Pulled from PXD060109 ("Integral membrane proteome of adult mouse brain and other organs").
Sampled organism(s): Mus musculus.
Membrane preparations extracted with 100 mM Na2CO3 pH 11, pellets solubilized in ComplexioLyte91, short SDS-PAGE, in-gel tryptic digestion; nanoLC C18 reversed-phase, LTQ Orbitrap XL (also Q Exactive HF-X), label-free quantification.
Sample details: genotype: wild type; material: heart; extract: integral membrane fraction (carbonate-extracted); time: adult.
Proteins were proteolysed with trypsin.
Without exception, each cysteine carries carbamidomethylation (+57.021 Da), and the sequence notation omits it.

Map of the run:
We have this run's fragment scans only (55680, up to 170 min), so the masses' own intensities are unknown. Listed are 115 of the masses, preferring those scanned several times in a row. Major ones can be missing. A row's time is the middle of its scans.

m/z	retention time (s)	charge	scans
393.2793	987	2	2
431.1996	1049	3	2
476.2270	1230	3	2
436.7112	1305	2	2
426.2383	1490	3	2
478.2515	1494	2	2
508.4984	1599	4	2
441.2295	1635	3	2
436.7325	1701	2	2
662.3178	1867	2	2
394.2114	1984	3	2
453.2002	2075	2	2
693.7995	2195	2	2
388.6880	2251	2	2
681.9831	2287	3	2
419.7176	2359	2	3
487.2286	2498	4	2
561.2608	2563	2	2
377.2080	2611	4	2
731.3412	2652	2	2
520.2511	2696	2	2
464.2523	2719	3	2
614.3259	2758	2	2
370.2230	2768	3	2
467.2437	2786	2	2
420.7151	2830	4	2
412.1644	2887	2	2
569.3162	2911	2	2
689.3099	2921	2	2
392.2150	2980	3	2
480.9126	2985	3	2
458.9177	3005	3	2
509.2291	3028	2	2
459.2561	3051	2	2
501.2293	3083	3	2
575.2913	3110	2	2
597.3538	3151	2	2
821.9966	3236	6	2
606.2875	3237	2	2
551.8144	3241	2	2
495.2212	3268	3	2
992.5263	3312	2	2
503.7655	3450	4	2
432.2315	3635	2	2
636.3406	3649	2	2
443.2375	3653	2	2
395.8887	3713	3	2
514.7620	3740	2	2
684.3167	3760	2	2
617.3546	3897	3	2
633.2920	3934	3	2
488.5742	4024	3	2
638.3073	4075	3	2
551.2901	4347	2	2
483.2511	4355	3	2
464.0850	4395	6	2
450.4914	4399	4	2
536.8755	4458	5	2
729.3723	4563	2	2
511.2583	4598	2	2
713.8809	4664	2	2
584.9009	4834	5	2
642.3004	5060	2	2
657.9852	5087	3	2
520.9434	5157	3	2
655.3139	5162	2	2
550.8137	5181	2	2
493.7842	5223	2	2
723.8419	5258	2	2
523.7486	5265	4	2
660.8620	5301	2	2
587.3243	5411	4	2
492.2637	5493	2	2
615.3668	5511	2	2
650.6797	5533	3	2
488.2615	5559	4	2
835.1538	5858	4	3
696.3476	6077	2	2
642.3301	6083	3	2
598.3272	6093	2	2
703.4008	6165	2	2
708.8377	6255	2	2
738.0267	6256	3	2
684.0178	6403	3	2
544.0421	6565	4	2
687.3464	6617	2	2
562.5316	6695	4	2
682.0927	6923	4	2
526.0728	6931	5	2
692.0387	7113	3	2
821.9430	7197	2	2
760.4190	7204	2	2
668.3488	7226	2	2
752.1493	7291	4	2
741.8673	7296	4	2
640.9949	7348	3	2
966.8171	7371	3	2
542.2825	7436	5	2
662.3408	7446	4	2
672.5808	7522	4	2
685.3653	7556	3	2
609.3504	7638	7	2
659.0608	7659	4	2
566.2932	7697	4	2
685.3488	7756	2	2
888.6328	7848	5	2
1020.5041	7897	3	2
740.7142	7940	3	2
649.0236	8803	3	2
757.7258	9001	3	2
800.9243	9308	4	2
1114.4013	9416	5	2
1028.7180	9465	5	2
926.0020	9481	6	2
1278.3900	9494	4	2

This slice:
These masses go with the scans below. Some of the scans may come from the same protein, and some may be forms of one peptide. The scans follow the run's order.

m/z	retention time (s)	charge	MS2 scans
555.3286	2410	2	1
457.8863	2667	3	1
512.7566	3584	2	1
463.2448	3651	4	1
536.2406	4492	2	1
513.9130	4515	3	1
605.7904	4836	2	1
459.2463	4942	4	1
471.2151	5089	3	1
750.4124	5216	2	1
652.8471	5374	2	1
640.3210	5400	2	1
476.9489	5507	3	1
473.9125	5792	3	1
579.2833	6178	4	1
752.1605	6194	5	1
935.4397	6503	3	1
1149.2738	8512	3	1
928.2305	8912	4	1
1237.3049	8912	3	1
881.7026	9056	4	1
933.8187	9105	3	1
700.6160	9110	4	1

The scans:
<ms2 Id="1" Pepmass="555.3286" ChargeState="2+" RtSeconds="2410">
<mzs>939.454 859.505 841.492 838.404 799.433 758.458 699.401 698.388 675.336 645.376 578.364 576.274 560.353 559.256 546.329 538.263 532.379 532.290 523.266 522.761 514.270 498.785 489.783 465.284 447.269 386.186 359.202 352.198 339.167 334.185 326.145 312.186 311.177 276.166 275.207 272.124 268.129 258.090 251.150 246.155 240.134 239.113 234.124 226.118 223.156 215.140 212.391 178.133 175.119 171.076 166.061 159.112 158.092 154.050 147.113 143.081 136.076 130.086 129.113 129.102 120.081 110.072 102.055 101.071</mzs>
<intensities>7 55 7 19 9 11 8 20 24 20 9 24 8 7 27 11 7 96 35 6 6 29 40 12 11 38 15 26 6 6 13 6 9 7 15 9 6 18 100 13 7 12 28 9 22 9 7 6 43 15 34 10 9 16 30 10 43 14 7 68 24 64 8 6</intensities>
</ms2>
Assigned peaks: {"147.113": "y1", "275.207": "y2", "532.290": "y4", "645.376": "y5", "758.458": "y6", "859.505": "y7", "498.785": "y8++", "251.150": "b2", "352.198": "b3", "465.284": "b4", "578.364": "b5", "129.102": "y1-H2O", "130.086": "y1-NH3", "841.492": "y7-H2O", "489.783": "y8-H2O++", "334.185": "b3-H2O", "447.269": "b4-H2O", "560.353": "b5-H2O", "223.156": "a2", "546.329": "precursor-H2O++", "215.140": "int TL", "239.113": "int HT", "258.090": "int PC", "386.186": "int PCK", "110.072": "imm. H"}
First choice: LHTLIPCKK 0.99
Protein: Mitofusin-1 (Mfn1, Q811U4)

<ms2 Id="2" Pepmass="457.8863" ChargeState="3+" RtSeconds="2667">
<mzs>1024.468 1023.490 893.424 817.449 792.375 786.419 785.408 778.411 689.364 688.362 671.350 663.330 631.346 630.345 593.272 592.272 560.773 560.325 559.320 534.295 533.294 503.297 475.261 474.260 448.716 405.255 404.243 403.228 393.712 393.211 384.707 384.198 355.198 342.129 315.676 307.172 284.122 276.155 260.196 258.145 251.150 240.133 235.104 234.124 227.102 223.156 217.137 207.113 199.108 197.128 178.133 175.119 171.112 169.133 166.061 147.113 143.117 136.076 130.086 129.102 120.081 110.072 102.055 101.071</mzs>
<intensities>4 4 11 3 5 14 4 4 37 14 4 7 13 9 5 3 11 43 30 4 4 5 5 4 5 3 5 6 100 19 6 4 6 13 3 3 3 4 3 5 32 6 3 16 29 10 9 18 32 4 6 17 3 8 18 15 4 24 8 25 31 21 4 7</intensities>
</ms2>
Assigned peaks: {"147.113": "y1", "404.243": "y3", "663.330": "y6", "792.375": "y7", "893.424": "y8", "1024.468": "y9", "235.104": "b2", "129.102": "y1-H2O", "130.086": "y1-NH3", "560.773": "y10-NH3++", "207.113": "a2", "102.055": "imm. E", "136.076": "imm. Y"}
First choice: AYLMTEGSDEKK 0.85; alternatively AYLMTEGSDKEK 0.05
Protein: Mitofusin-1 (Mfn1, Q811U4)

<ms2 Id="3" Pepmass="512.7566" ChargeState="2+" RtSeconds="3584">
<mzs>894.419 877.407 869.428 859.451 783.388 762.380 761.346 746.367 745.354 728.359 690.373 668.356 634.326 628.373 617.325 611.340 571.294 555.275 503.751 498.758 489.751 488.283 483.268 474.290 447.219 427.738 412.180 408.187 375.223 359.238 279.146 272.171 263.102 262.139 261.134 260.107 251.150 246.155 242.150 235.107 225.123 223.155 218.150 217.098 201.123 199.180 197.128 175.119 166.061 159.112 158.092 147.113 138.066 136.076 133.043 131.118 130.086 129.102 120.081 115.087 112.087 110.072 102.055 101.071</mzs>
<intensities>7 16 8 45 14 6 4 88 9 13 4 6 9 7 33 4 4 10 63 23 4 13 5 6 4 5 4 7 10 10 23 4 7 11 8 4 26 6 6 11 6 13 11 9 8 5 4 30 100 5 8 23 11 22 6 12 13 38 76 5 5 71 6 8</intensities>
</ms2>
Assigned peaks: {"175.119": "y1", "246.155": "y2", "359.238": "y3", "488.283": "y4", "617.325": "y5", "746.367": "y6", "859.451": "y7", "166.061": "b1", "279.146": "b2", "408.187": "b3", "158.092": "y1-NH3", "728.359": "y6-H2O", "261.134": "b2-H2O", "761.346": "b6-H2O", "138.066": "a1", "251.150": "a2", "503.751": "precursor-H2O++", "102.055": "imm. E", "110.072": "imm. H", "112.087": "imm. R-NH3"}
First choice: (+27.99)-HLEEEIAR 0.90
Protein: Mitofusin-1 (Mfn1, Q811U4)

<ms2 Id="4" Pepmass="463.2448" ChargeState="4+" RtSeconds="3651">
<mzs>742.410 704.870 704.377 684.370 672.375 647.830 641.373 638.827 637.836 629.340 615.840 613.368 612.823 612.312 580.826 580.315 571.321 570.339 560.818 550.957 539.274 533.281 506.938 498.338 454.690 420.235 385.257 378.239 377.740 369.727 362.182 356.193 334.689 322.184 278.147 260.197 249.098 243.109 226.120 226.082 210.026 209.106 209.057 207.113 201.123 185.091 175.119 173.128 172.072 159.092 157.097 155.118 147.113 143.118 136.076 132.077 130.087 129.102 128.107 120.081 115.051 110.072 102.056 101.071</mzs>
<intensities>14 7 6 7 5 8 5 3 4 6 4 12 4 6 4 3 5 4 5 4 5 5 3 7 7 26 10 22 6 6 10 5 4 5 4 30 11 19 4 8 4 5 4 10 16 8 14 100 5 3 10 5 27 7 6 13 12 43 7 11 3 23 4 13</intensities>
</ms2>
Assigned peaks: {"147.113": "y1", "260.197": "y2", "612.312": "y10++", "647.830": "y11++", "704.377": "y12++", "201.123": "b2", "129.102": "y1-H2O", "130.087": "y1-NH3", "580.315": "y10-CH4SO++", "638.827": "y11-H2O++", "672.375": "y12-CH4SO++", "173.128": "a2", "356.193": "int NQL", "101.071": "imm. Q", "110.072": "imm. H"}
First choice: TVNQLAHALHM(+15.99)DKDLK 0.90
Protein: Mitofusin-1 (Mfn1, Q811U4)

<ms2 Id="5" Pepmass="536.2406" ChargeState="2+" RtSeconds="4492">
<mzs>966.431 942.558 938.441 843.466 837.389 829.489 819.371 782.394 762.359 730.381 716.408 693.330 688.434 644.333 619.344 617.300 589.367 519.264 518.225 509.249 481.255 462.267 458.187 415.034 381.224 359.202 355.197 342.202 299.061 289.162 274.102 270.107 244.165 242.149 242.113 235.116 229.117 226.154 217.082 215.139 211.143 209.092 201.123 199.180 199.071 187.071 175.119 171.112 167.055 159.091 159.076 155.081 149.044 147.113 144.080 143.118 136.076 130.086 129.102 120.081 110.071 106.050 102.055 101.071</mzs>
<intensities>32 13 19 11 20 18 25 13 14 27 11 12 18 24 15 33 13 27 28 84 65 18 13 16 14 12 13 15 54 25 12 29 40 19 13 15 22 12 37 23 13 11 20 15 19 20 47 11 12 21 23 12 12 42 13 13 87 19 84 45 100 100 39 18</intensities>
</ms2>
Assigned peaks: {"106.050": "y1", "509.249": "b4", "693.330": "b6", "837.389": "b8", "966.431": "b9", "217.082": "y2-H2O", "274.102": "y3-H2O", "762.359": "b7-H2O", "819.371": "b8-H2O", "481.255": "a4", "938.441": "a9", "458.187": "int PSSGE", "101.071": "imm. Q", "102.055": "imm. E", "110.071": "imm. H", "120.081": "imm. F"}
First choice: (-17.03)-QFLHPSSGES 0.90
Protein: Mitofusin-1 (Mfn1, Q811U4)

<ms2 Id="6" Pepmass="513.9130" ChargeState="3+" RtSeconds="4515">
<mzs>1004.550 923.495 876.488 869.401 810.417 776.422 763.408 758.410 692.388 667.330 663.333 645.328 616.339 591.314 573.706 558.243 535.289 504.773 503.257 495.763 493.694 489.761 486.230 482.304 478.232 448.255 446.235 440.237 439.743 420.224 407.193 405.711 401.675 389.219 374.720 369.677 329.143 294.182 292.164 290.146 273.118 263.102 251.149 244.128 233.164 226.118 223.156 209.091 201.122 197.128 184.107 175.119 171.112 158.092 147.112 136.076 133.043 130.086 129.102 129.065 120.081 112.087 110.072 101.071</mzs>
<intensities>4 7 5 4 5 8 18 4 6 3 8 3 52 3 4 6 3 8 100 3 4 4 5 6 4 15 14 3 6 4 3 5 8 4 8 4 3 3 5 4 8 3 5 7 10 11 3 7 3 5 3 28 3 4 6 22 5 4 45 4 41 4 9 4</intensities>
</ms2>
Assigned peaks: {"147.112": "y1", "558.243": "y4", "591.314": "b5", "869.401": "b7", "129.102": "y1-H2O", "130.086": "y1-NH3", "244.128": "b4-NH3++", "110.072": "imm. H", "120.081": "imm. F", "133.043": "imm. C(cam)", "136.076": "imm. Y"}
First choice: KFDLSYDLNCHK 0.90
Protein: Mitofusin-1 (Mfn1, Q811U4)
Looks chimeric with: DKYKQIFLGGVDR (3+, m/z 513.62): y1 175.119, y2 290.146, b3 407.193, y4 446.235, y5 503.257, b4 535.289, y6 616.339, y7 763.408, y8 876.488, b7 923.495, y9 1004.550

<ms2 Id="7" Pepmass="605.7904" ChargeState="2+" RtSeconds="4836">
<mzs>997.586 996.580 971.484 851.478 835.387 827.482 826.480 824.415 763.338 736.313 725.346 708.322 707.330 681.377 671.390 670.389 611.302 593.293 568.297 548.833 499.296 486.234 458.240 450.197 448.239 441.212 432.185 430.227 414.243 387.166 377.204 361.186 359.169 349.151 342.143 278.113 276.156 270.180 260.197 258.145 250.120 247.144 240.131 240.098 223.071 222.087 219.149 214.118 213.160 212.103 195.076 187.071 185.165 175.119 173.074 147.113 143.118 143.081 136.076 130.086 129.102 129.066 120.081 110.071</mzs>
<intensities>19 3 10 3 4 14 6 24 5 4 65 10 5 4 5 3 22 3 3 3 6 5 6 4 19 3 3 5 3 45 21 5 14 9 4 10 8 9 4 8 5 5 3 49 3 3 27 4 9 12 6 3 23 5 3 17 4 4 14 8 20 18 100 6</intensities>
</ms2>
Assigned peaks: {"147.113": "y1", "276.156": "y2", "377.204": "y3", "448.239": "y4", "611.302": "y5", "725.346": "y6", "824.415": "y7", "971.484": "y8", "240.098": "b2", "387.166": "b3", "486.234": "b4", "763.338": "b6", "129.102": "y1-H2O", "130.086": "y1-NH3", "258.145": "y2-H2O", "430.227": "y4-H2O", "593.293": "y5-H2O", "707.330": "y6-H2O", "708.322": "y6-NH3", "222.087": "b2-H2O", "223.071": "b2-NH3", "212.103": "a2", "359.169": "a3", "458.240": "a4", "214.118": "int VN", "219.149": "int FV-CO", "247.144": "int FV", "250.120": "int NY-CO", "278.113": "int NY", "349.151": "int NYA", "361.186": "int FVN", "450.197": "int NYAT", "120.081": "imm. F", "136.076": "imm. Y"}
First choice: (-17.03)-QQFVNYATEK 0.99
Protein: Mitofusin-1 (Mfn1, Q811U4)

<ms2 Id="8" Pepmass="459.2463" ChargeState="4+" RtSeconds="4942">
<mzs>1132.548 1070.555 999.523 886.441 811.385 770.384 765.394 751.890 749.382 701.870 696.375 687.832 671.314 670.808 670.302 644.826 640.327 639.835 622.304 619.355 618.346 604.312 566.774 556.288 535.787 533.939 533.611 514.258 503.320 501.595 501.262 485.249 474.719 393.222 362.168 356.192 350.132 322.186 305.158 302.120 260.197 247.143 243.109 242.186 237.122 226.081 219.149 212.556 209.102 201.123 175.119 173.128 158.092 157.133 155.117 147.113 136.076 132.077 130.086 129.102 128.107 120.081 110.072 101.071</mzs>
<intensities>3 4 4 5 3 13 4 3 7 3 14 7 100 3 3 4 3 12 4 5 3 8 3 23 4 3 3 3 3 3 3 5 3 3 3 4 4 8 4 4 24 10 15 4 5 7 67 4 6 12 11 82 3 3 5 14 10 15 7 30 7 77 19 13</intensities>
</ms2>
Relative to scan 4, this peptide measures about 15.99 Da lighter. Shared peaks include scan 4's b2, y1 and y2. Shifted by that mass, divided by the ion's charge: that scan's y10++ to 604.312, y11++ to 639.835, y12++ to 696.375.
Assigned peaks: {"147.113": "y1", "260.197": "y2", "503.320": "y4", "618.346": "y5", "749.382": "y6", "886.441": "y7", "999.523": "y8", "1070.555": "y9", "535.787": "y9++", "604.312": "y10++", "639.835": "y11++", "696.375": "y12++", "201.123": "b2", "129.102": "y1-H2O", "130.086": "y1-NH3", "242.186": "y2-H2O", "751.890": "y13-NH3++", "173.128": "a2", "356.192": "int NQL", "393.222": "int LAHA", "101.071": "imm. Q", "110.072": "imm. H"}
First choice: TVNQLAHALHMDKDLK 0.99
Protein: Mitofusin-1 (Mfn1, Q811U4)
Looks chimeric with: FVDAYFR (2+, m/z 459.23): y1 175.119, b2 247.143, y2 322.186, b3 362.168, y3 485.249, y4 556.288, y5 671.314, y6 770.384

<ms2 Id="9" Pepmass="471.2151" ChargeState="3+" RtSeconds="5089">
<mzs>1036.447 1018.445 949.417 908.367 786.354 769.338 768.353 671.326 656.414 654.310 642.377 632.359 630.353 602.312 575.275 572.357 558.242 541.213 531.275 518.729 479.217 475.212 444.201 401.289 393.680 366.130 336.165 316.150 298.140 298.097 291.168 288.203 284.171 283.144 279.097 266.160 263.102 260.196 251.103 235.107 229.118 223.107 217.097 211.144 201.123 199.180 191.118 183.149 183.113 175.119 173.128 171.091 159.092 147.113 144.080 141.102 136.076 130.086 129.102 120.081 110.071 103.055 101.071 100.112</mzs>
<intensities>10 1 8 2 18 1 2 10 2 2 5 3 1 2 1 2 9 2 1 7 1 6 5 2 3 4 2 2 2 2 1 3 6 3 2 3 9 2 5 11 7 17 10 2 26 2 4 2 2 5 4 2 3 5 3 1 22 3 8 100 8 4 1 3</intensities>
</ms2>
Assigned peaks: {"147.113": "y1", "284.171": "y2", "444.201": "y3", "558.242": "y4", "671.326": "y5", "336.165": "y5++", "786.354": "y6", "393.680": "y6++", "949.417": "y7", "475.212": "y7++", "1036.447": "y8", "518.729": "y8++", "575.275": "y9++", "263.102": "b2", "129.102": "y1-H2O", "130.086": "y1-NH3", "266.160": "y2-H2O", "541.213": "y4-NH3", "768.353": "y6-H2O", "1018.445": "y8-H2O", "235.107": "a2", "173.128": "int LS-CO", "183.113": "int LS-H2O", "201.123": "int LS", "223.107": "int SY-CO", "229.118": "int DL", "251.103": "int SY", "279.097": "int YD", "298.097": "int CH", "298.140": "int DLS-H2O", "316.150": "int DLS", "366.130": "int SYD", "110.071": "imm. H", "120.081": "imm. F", "136.076": "imm. Y"}
First choice: FDLSYDLNCHK 0.99
Protein: Mitofusin-1 (Mfn1, Q811U4)

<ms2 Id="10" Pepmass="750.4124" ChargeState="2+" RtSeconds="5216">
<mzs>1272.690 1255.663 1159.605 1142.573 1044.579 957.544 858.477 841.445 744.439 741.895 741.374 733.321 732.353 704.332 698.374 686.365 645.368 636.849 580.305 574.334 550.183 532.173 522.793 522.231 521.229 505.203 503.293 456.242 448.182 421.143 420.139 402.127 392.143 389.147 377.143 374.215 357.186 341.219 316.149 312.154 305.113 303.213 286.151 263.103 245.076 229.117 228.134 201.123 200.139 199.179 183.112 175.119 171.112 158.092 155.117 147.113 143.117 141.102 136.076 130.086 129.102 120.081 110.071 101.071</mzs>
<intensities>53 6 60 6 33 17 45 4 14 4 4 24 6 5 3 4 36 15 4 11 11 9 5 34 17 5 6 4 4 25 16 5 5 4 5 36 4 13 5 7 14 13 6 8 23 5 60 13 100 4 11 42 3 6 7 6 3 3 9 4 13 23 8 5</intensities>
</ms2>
Assigned peaks: {"175.119": "y1", "303.213": "y2", "503.293": "y4", "574.334": "y5", "645.368": "y6", "744.439": "y7", "858.477": "y8", "957.544": "y9", "1044.579": "y10", "522.793": "y10++", "1159.605": "y11", "580.305": "y11++", "1272.690": "y12", "636.849": "y12++", "228.134": "b2", "341.219": "b3", "456.242": "b4", "158.092": "y1-NH3", "841.445": "y8-NH3", "1142.573": "y11-NH3", "1255.663": "y12-NH3", "200.139": "a2", "741.895": "precursor-NH3++", "143.117": "int VA-CO", "171.112": "int VA", "201.123": "int LD-CO", "229.117": "int LD", "316.149": "int LDS"}
First choice: NILDSVNVAAAEKR 0.99
Protein: Mitofusin-1 (Mfn1, Q811U4)

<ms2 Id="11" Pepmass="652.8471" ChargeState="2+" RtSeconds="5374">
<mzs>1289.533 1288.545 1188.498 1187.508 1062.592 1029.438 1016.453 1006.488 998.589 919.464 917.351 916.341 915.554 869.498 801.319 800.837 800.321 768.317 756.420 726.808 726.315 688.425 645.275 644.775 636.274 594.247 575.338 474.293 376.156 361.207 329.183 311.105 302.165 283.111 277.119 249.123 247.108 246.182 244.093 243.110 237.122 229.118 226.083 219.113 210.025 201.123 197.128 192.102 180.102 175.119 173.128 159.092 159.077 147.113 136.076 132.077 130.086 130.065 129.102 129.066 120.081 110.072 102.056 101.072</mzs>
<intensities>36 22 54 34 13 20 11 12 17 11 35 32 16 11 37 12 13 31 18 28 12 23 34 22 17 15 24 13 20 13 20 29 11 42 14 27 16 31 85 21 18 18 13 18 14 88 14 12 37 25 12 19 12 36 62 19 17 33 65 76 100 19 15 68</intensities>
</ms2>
Assigned peaks: {"147.113": "y1", "246.182": "y2", "361.207": "y3", "474.293": "y4", "575.338": "y5", "688.425": "y6", "915.554": "y8", "1062.592": "y9", "243.110": "b2", "129.102": "y1-H2O", "130.086": "y1-NH3", "998.589": "y9-CH4SO", "226.083": "b2-NH3", "101.072": "imm. Q"}
First choice: NQM(+15.99)NLLTLDVK 0.90
Protein: Mitofusin-1 (Mfn1, Q811U4)

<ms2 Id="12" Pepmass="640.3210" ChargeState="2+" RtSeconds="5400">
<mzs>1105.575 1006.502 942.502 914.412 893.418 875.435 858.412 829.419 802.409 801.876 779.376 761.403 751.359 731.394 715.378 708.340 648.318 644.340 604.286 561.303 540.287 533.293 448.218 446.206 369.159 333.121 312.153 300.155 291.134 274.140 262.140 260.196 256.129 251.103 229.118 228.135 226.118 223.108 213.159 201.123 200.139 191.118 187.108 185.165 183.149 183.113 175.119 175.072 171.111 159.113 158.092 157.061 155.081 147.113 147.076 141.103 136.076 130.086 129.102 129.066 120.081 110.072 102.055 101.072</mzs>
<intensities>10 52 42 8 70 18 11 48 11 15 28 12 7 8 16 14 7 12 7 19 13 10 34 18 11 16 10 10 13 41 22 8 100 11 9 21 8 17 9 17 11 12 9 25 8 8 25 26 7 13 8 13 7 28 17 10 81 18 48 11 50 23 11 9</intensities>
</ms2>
Assigned peaks: {"147.113": "y1", "262.140": "y2", "448.218": "y3", "561.303": "y4", "708.340": "y5", "779.376": "y6", "893.418": "y7", "1006.502": "y8", "1105.575": "y9", "175.072": "b2", "274.140": "b3", "129.102": "y1-H2O", "130.086": "y1-NH3", "644.340": "y5-CH4SO", "715.378": "y6-CH4SO", "829.419": "y7-CH4SO", "942.502": "y8-CH4SO", "157.061": "b2-H2O", "256.129": "b3-H2O", "147.076": "a2", "333.121": "int NAM(+15.99)", "446.206": "int INAM(+15.99)"}
First choice: SSVINAM(+15.99)LWDK 0.99
Protein: Mitofusin-1 (Mfn1, Q811U4)

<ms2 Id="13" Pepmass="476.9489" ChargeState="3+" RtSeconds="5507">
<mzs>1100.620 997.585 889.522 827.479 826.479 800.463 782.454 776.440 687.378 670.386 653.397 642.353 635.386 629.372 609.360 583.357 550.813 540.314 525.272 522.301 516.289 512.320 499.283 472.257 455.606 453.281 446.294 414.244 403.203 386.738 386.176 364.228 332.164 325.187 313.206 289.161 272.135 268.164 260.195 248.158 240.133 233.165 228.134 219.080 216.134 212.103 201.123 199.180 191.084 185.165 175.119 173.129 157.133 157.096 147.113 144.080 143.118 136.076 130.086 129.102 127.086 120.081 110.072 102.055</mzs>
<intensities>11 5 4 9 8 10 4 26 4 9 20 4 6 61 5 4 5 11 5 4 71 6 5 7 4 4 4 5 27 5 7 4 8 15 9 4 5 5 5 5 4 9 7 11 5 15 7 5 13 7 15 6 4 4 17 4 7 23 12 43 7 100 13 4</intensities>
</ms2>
Assigned peaks: {"175.119": "y1", "289.161": "y2", "403.203": "y3", "516.289": "y4", "629.372": "y5", "776.440": "y6", "889.522": "y7", "1100.620": "y9", "550.813": "y9++", "201.123": "b2", "540.314": "b5", "653.397": "b6", "800.463": "b7", "272.135": "y2-NH3", "386.176": "y3-NH3", "522.301": "b5-H2O", "635.386": "b6-H2O", "782.454": "b7-H2O", "173.129": "a2", "512.320": "a5", "212.103": "int PN", "216.134": "int SK", "228.134": "int NI", "325.187": "int PNI", "453.281": "int KPNI", "472.257": "int PNIF", "120.081": "imm. F"}
First choice: LSKPNIFILNNR 0.99
Protein: Mitofusin-1 (Mfn1, Q811U4)
Looks chimeric with: M(+15.99)ALVGLGVSHSVLK (3+, m/z 476.27): y1 147.113, b2 219.080, y2 260.195, b3 332.164, y4 446.294, y5 583.357, y6 670.386, y8 826.479

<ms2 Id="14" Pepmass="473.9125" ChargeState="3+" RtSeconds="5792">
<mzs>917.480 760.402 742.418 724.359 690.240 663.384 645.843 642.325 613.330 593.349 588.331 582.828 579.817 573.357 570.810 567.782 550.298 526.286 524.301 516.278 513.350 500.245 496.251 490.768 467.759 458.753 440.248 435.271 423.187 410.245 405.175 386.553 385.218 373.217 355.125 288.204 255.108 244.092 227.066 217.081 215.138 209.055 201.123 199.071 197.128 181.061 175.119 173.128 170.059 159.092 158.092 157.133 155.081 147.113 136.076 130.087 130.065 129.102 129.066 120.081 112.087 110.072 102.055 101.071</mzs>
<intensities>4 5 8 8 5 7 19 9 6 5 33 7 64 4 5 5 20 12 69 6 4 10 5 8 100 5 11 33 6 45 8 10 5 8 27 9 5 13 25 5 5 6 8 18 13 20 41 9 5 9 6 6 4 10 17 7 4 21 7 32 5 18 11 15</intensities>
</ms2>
Assigned peaks: {"175.119": "y1", "288.204": "y2", "435.271": "y3", "550.298": "y4", "663.384": "y5", "410.245": "y6++", "467.759": "y7++", "524.301": "y8++", "588.331": "y9++", "645.843": "y10++", "158.092": "y1-NH3", "917.480": "y7-NH3", "458.753": "y7-H2O++", "579.817": "y9-NH3++", "227.066": "b2-H2O", "355.125": "b3-H2O", "102.055": "a1", "217.081": "a2", "244.092": "int DQ", "385.218": "int IDR", "500.245": "int DRLD", "101.071": "imm. Q", "112.087": "imm. R-NH3", "120.081": "imm. F"}
First choice: EDQIDRLDFIR 0.99
Protein: Mitofusin-1 (Mfn1, Q811U4)

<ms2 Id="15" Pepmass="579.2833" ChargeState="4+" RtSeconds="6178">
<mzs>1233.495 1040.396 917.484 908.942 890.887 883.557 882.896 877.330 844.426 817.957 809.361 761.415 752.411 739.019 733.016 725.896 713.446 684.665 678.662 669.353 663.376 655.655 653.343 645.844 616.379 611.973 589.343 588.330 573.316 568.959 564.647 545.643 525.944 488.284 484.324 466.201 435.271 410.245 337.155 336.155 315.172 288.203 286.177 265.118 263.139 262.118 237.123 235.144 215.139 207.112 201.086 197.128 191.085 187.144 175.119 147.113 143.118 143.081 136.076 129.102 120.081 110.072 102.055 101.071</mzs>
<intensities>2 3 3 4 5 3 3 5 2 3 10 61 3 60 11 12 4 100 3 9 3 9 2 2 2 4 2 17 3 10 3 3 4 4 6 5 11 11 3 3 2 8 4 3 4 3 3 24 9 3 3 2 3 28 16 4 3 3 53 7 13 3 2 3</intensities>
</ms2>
Relative to scan 14, the neutral mass is about 894.39 Da heavier. The peaks in common include that scan's y1, y2, y3, y5, y6++, y9++ and y10++.
Assigned peaks: {"175.119": "y1", "288.203": "y2", "435.271": "y3", "663.376": "y5", "410.245": "y6++", "588.330": "y9++", "645.844": "y10++", "525.944": "y12+++", "568.959": "y13+++", "611.973": "y14+++", "655.655": "y15+++", "684.665": "y16+++", "739.019": "y17+++", "263.139": "b2", "917.484": "y7-NH3", "844.426": "y13-NH3++", "908.942": "y14-NH3++", "235.144": "a2", "101.071": "imm. Q", "102.055": "imm. E", "120.081": "imm. F", "136.076": "imm. Y"}
First choice: VYSMEEREDQIDRLDFIR 0.99
Protein: Mitofusin-1 (Mfn1, Q811U4)

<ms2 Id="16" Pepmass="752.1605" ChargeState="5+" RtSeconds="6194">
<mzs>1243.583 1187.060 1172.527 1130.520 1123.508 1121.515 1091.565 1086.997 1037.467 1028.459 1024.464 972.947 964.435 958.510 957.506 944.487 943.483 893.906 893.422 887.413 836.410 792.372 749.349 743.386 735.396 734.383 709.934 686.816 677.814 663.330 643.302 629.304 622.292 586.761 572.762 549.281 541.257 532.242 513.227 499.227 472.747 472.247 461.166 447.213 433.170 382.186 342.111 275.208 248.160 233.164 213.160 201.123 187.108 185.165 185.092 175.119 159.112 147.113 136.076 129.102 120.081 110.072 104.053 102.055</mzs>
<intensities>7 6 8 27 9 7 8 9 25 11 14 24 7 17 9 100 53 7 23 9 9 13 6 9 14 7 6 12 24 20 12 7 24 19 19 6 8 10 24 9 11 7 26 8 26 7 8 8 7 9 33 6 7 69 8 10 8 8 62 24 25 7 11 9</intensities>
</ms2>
Relative to scan 2, the neutral mass is about 2385.13 Da heavier. Recurring here: that scan's y1, y6, y7, y8 and y9.
Assigned peaks: {"147.113": "y1", "275.208": "y2", "663.330": "y6", "792.372": "y7", "893.422": "y8", "447.213": "y8++", "1024.464": "y9", "893.906": "y16++", "972.947": "y18++", "1037.467": "y19++", "1086.997": "y20++", "1130.520": "y21++", "1187.060": "y22++", "213.160": "b2", "129.102": "y1-H2O", "677.814": "y12-NH3++", "964.435": "y18-NH3++", "1028.459": "y19-H2O++", "1121.515": "y21-H2O++", "185.165": "a2", "159.112": "int SV-CO", "185.092": "int PS", "187.108": "int SV", "201.123": "int LS", "549.281": "int PSGIGH", "102.055": "imm. E", "104.053": "imm. M", "110.072": "imm. H", "120.081": "imm. F", "136.076": "imm. Y"}
First choice: VLPSGIGHTTNCFLSVEGTDGDKAYLMTEGSDEKK 0.90
Protein: Mitofusin-1 (Mfn1, Q811U4)

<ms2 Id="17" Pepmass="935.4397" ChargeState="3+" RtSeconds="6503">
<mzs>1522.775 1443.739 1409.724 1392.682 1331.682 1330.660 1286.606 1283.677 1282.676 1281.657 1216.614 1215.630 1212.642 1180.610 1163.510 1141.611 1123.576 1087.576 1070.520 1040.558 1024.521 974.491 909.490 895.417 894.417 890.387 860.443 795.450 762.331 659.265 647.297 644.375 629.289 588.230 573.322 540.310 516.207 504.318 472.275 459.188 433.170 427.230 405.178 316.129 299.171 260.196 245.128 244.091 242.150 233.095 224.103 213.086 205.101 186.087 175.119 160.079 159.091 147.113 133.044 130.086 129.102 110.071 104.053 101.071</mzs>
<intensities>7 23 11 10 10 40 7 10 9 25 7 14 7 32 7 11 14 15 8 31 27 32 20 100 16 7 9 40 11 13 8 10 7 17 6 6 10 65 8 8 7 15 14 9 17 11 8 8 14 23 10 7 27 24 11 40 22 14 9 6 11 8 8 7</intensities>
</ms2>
Assigned peaks: no ion series assigned
First choice: none found
Seems to contain ions of: ANLQIDQINTDLNLER (2+, m/z 935.49): y1 175.119, b2 186.087, b3 299.171, b4 427.230, b5 540.310, y5 644.375, y7 860.443, y8 974.491, y9 1087.576, y10 1215.630, y11 1330.660, y12 1443.739

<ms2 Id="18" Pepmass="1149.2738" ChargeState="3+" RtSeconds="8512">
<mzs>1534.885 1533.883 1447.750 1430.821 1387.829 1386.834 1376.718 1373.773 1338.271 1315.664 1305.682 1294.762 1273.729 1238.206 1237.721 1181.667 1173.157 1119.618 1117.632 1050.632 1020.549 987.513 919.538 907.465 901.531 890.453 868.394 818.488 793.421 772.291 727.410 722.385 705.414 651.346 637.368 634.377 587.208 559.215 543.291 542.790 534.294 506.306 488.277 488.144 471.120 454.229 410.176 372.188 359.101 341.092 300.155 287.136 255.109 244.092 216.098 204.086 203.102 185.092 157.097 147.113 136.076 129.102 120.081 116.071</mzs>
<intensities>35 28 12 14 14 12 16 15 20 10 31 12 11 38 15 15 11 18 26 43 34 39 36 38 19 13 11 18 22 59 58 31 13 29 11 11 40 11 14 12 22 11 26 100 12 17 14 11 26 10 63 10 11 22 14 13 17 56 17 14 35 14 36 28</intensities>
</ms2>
Assigned peaks: {"147.113": "y1", "727.410": "y7", "1050.632": "y10", "1534.885": "y14", "359.101": "b3", "488.144": "b4", "587.208": "b5", "772.291": "b7", "129.102": "y1-H2O", "372.188": "y3-NH3", "341.092": "b3-H2O", "471.120": "b4-NH3", "559.215": "a5"}
First choice: CTN(-17.03)EVNASILQSQQEIIENLKPLLPAGIQNK 0.40
Protein: Mitofusin-1 (Mfn1, Q811U4), if the peptide is right

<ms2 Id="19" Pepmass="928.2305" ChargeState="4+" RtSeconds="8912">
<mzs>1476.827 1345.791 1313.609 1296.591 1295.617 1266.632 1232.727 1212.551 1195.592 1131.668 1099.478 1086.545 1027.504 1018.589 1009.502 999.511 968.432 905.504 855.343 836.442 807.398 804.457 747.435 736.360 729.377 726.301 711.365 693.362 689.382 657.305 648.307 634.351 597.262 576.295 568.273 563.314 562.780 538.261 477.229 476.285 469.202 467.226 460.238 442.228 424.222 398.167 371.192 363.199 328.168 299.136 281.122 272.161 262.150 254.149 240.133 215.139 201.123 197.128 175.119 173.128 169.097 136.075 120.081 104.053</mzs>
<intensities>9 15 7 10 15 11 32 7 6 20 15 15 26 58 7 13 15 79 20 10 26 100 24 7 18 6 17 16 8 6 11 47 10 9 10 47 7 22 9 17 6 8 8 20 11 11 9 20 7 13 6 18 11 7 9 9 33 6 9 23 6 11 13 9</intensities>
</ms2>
Assigned peaks: {"175.119": "y1", "262.150": "y2", "363.199": "y3", "476.285": "y4", "563.314": "y5", "634.351": "y6", "747.435": "y7", "804.457": "y8", "905.504": "y9", "1018.589": "y10", "1131.668": "y11", "1232.727": "y12", "1345.791": "y13", "201.123": "b2", "272.161": "b3", "460.238": "b5", "729.377": "b8", "1027.504": "b11", "1195.592": "b13", "1266.632": "b14", "254.149": "b3-H2O", "442.228": "b5-H2O", "711.365": "b8-H2O", "1009.502": "b11-H2O", "173.128": "a2", "999.511": "a11", "169.097": "int AP", "197.128": "int IT-H2O", "215.139": "int IT", "240.133": "int PAA", "281.122": "int PSN-H2O", "299.136": "int PSN", "371.192": "int TPTA", "398.167": "int APDN", "467.226": "int PSNPA", "469.202": "int PDNAA", "538.261": "int PSNPAA", "568.273": "int PTAPSN", "597.262": "int PDNAAQ", "104.053": "imm. M"}
First choice: SLASTPTAPSNPAAPDNAAQEELMITLITGLASLTSR 0.99
Protein: Mitofusin-1 (Mfn1, Q811U4)

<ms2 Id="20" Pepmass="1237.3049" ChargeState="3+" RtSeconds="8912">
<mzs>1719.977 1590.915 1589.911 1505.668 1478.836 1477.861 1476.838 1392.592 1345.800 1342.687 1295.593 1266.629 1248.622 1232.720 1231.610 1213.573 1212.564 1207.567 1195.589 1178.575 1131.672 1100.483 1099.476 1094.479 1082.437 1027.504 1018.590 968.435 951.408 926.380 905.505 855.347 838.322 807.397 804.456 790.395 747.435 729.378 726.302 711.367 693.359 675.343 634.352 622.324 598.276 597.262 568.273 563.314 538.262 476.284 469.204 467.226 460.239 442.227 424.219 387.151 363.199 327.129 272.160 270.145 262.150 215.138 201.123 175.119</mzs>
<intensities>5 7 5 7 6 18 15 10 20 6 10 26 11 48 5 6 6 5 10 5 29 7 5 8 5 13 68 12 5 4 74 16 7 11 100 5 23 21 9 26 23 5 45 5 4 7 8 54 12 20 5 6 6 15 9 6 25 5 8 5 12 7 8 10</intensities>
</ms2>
Same neutral mass as scan 19, at another charge and at about the same time. Shared peaks include that scan's y6, y7, y8, y9, y10, y11, y12 and y13.
Assigned peaks: {"175.119": "y1", "262.150": "y2", "363.199": "y3", "476.284": "y4", "563.314": "y5", "634.352": "y6", "747.435": "y7", "804.456": "y8", "905.505": "y9", "1018.590": "y10", "1131.672": "y11", "1232.720": "y12", "1345.800": "y13", "1476.838": "y14", "201.123": "b2", "272.160": "b3", "460.239": "b5", "729.378": "b8", "1027.504": "b11", "1195.589": "b13", "1266.629": "b14", "442.227": "b5-H2O", "711.367": "b8-H2O", "1178.575": "b13-NH3", "1248.622": "b14-H2O", "215.138": "int IT", "270.145": "int PTA", "327.129": "int PDN", "387.151": "int QEE", "467.226": "int PSNPA", "469.204": "int PDNAA", "538.262": "int PSNPAA", "568.273": "int PTAPSN", "597.262": "int PDNAAQ"}
First choice: SLASTPTAPSNPAAPDNAAQEELMITLITGLASLTSR 0.99
Protein: Mitofusin-1 (Mfn1, Q811U4)

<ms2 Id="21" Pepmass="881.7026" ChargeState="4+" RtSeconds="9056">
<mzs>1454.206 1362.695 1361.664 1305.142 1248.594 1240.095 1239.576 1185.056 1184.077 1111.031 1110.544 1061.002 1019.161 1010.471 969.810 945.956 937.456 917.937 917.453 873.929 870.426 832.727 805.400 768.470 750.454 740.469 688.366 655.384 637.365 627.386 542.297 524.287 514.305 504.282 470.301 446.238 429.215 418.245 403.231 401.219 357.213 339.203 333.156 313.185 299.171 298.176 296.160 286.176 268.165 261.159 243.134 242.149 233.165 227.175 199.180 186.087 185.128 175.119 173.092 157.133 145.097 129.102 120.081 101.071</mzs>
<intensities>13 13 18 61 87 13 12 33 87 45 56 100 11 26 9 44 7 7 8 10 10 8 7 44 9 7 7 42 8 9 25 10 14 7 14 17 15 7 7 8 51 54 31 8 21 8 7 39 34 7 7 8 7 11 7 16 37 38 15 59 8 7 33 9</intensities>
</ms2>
Assigned peaks: {"175.119": "y1", "403.231": "y3", "805.400": "y13++", "873.929": "y14++", "917.453": "y15++", "945.956": "y16++", "1010.471": "y17++", "1061.002": "y18++", "1110.544": "y19++", "1184.077": "y20++", "1248.594": "y21++", "832.727": "y21+++", "1305.142": "y22++", "870.426": "y22+++", "1361.664": "y23++", "1454.206": "y25++", "969.810": "y25+++", "185.128": "b2", "286.176": "b3", "357.213": "b4", "470.301": "b5", "937.456": "y16-NH3++", "1239.576": "y21-H2O++", "1240.095": "y21-NH3++", "268.165": "b3-H2O", "339.203": "b4-H2O", "157.133": "a2", "145.097": "int TA-CO", "173.092": "int TA", "186.087": "int GQ", "199.180": "int LL-CO", "227.175": "int LL", "233.165": "int IF-CO", "242.149": "int QL", "243.134": "int LE", "261.159": "int IF", "299.171": "int GQL", "333.156": "int FGQ", "446.238": "int IFGQ", "101.071": "imm. Q", "120.081": "imm. F"}
First choice: AITAIFGQLLEFVTEGSHFVEATYRNPELDR 0.99
Protein: Mitofusin-1 (Mfn1, Q811U4)

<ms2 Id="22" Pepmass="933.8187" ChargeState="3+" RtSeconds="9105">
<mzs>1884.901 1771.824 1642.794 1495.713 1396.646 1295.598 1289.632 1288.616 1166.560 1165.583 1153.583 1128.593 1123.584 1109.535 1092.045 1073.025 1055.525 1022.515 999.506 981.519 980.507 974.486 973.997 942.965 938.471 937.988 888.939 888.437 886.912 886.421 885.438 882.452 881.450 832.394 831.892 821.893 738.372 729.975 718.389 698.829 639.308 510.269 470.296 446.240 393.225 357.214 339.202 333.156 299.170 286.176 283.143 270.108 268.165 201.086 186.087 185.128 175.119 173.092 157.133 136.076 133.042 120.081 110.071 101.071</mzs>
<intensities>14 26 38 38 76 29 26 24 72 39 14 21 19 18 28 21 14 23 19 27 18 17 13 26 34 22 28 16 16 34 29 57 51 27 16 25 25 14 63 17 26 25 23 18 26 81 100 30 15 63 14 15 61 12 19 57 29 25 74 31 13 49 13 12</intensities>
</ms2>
Compared with scan 21, this peptide measures about 724.35 Da lighter. The peaks in common include that scan's b2, b3, b4, b5 and y1. Moved by the same mass, divided by the ion's charge: scan 21's y18++ to 698.829 (y12++ here), y20++ to 821.893 (y14++ here), y21++ to 886.421 (y15++ here), y22++ to 942.965 (y16++ here), y23++ to 999.506 (y17++ here).
Assigned peaks: {"175.119": "y1", "510.269": "y4", "639.308": "y5", "738.372": "y6", "885.438": "y7", "1022.515": "y8", "1109.535": "y9", "1166.560": "y10", "1295.598": "y11", "1396.646": "y12", "698.829": "y12++", "1495.713": "y13", "1642.794": "y14", "821.893": "y14++", "1771.824": "y15", "886.421": "y15++", "1884.901": "y16", "942.965": "y16++", "999.506": "y17++", "1092.045": "y19++", "1165.583": "y20++", "185.128": "b2", "286.176": "b3", "357.214": "b4", "470.296": "b5", "268.165": "b3-H2O", "339.202": "b4-H2O", "157.133": "a2", "173.092": "int TA", "186.087": "int GQ", "201.086": "int EA", "299.170": "int GQL", "333.156": "int FGQ", "446.240": "int IFGQ", "101.071": "imm. Q", "110.071": "imm. H", "120.081": "imm. F", "136.076": "imm. Y"}
First choice: AITAIFGQLLEFVTEGSHFVEATYR 0.99
Protein: Mitofusin-1 (Mfn1, Q811U4)

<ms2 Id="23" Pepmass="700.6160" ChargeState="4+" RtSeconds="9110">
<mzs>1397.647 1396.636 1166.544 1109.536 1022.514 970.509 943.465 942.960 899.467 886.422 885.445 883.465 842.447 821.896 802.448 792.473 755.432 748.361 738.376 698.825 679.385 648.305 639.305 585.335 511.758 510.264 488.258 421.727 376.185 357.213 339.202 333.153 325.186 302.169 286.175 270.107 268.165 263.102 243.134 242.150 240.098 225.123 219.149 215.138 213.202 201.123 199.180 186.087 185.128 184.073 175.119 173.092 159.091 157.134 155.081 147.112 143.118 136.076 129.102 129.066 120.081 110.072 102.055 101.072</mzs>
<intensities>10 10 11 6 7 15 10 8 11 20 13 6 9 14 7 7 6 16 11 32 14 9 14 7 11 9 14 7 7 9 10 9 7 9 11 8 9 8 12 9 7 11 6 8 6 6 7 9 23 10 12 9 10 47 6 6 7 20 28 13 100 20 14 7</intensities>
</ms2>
The same neutral mass as scan 22, at another charge and at about the same time. Recurring here: that scan's y8, y9, y10, y12, y12++, y14++, y15++ and y16++.
Assigned peaks: {"175.119": "y1", "510.264": "y4", "639.305": "y5", "738.376": "y6", "885.445": "y7", "1022.514": "y8", "511.758": "y8++", "1109.536": "y9", "1166.544": "y10", "648.305": "y11++", "1396.636": "y12", "698.825": "y12++", "748.361": "y13++", "821.896": "y14++", "886.422": "y15++", "942.960": "y16++", "185.128": "b2", "286.175": "b3", "357.213": "b4", "802.448": "b8", "268.165": "b3-H2O", "339.202": "b4-H2O", "157.134": "a2", "155.081": "int TA-H2O", "173.092": "int TA", "186.087": "int GQ", "201.123": "int VT", "215.138": "int IT", "225.123": "int LE-H2O", "242.150": "int QL", "243.134": "int LE", "333.153": "int FGQ", "376.185": "int EFV", "101.072": "imm. Q", "102.055": "imm. E", "110.072": "imm. H", "120.081": "imm. F", "136.076": "imm. Y", "943.465": "y16++ 13C", "1397.647": "y12 13C"}
First choice: AITAIFGQLLEFVTEGSHFVEATYR 0.99
Protein: Mitofusin-1 (Mfn1, Q811U4)

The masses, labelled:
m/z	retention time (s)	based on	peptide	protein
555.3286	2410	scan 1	LHTLIPCKK	Mfn1
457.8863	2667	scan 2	AYLMTEGSDEKK	Mfn1
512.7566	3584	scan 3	(+27.99)-HLEEEIAR	Mfn1
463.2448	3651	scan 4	TVNQLAHALHM(+15.99)DKDLK	Mfn1
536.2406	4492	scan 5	(-17.03)-QFLHPSSGES	Mfn1
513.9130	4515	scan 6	KFDLSYDLNCHK	Mfn1
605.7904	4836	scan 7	(-17.03)-QQFVNYATEK	Mfn1
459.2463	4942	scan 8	TVNQLAHALHMDKDLK	Mfn1
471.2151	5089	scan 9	FDLSYDLNCHK	Mfn1
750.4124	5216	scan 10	NILDSVNVAAAEKR	Mfn1
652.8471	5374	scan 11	NQM(+15.99)NLLTLDVK	Mfn1
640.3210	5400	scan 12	SSVINAM(+15.99)LWDK	Mfn1
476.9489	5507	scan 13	LSKPNIFILNNR	Mfn1
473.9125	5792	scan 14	EDQIDRLDFIR	Mfn1
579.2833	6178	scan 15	VYSMEEREDQIDRLDFIR	Mfn1
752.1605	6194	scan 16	VLPSGIGHTTNCFLSVEGTDGDKAYLMTEGSDEKK	Mfn1
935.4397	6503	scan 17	unassigned	-
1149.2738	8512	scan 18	CTN(-17.03)EVNASILQSQQEIIENLKPLLPAGIQNK (only a guess)	Mfn1, if the peptide is right
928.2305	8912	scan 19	SLASTPTAPSNPAAPDNAAQEELMITLITGLASLTSR	Mfn1
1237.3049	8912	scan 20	SLASTPTAPSNPAAPDNAAQEELMITLITGLASLTSR	Mfn1
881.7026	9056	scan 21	AITAIFGQLLEFVTEGSHFVEATYRNPELDR	Mfn1
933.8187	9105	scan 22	AITAIFGQLLEFVTEGSHFVEATYR	Mfn1
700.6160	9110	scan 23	AITAIFGQLLEFVTEGSHFVEATYR	Mfn1

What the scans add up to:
- Scans 1, 2, 3, 4, 5, 6, 7, 8, 9, 10, 11, 12, 13, 14, 15, 16, 19, 20, 21, 22 and 23: 18 peptides of Mitofusin-1 (Mfn1, Q811U4). These scans cover residues 17-47, 89-134, 138-153, 227-238, 353-395, 492-511, 558-594, 644-653, 690-697 and 732-741 of its 741 residues. Scan 18 may belong here too.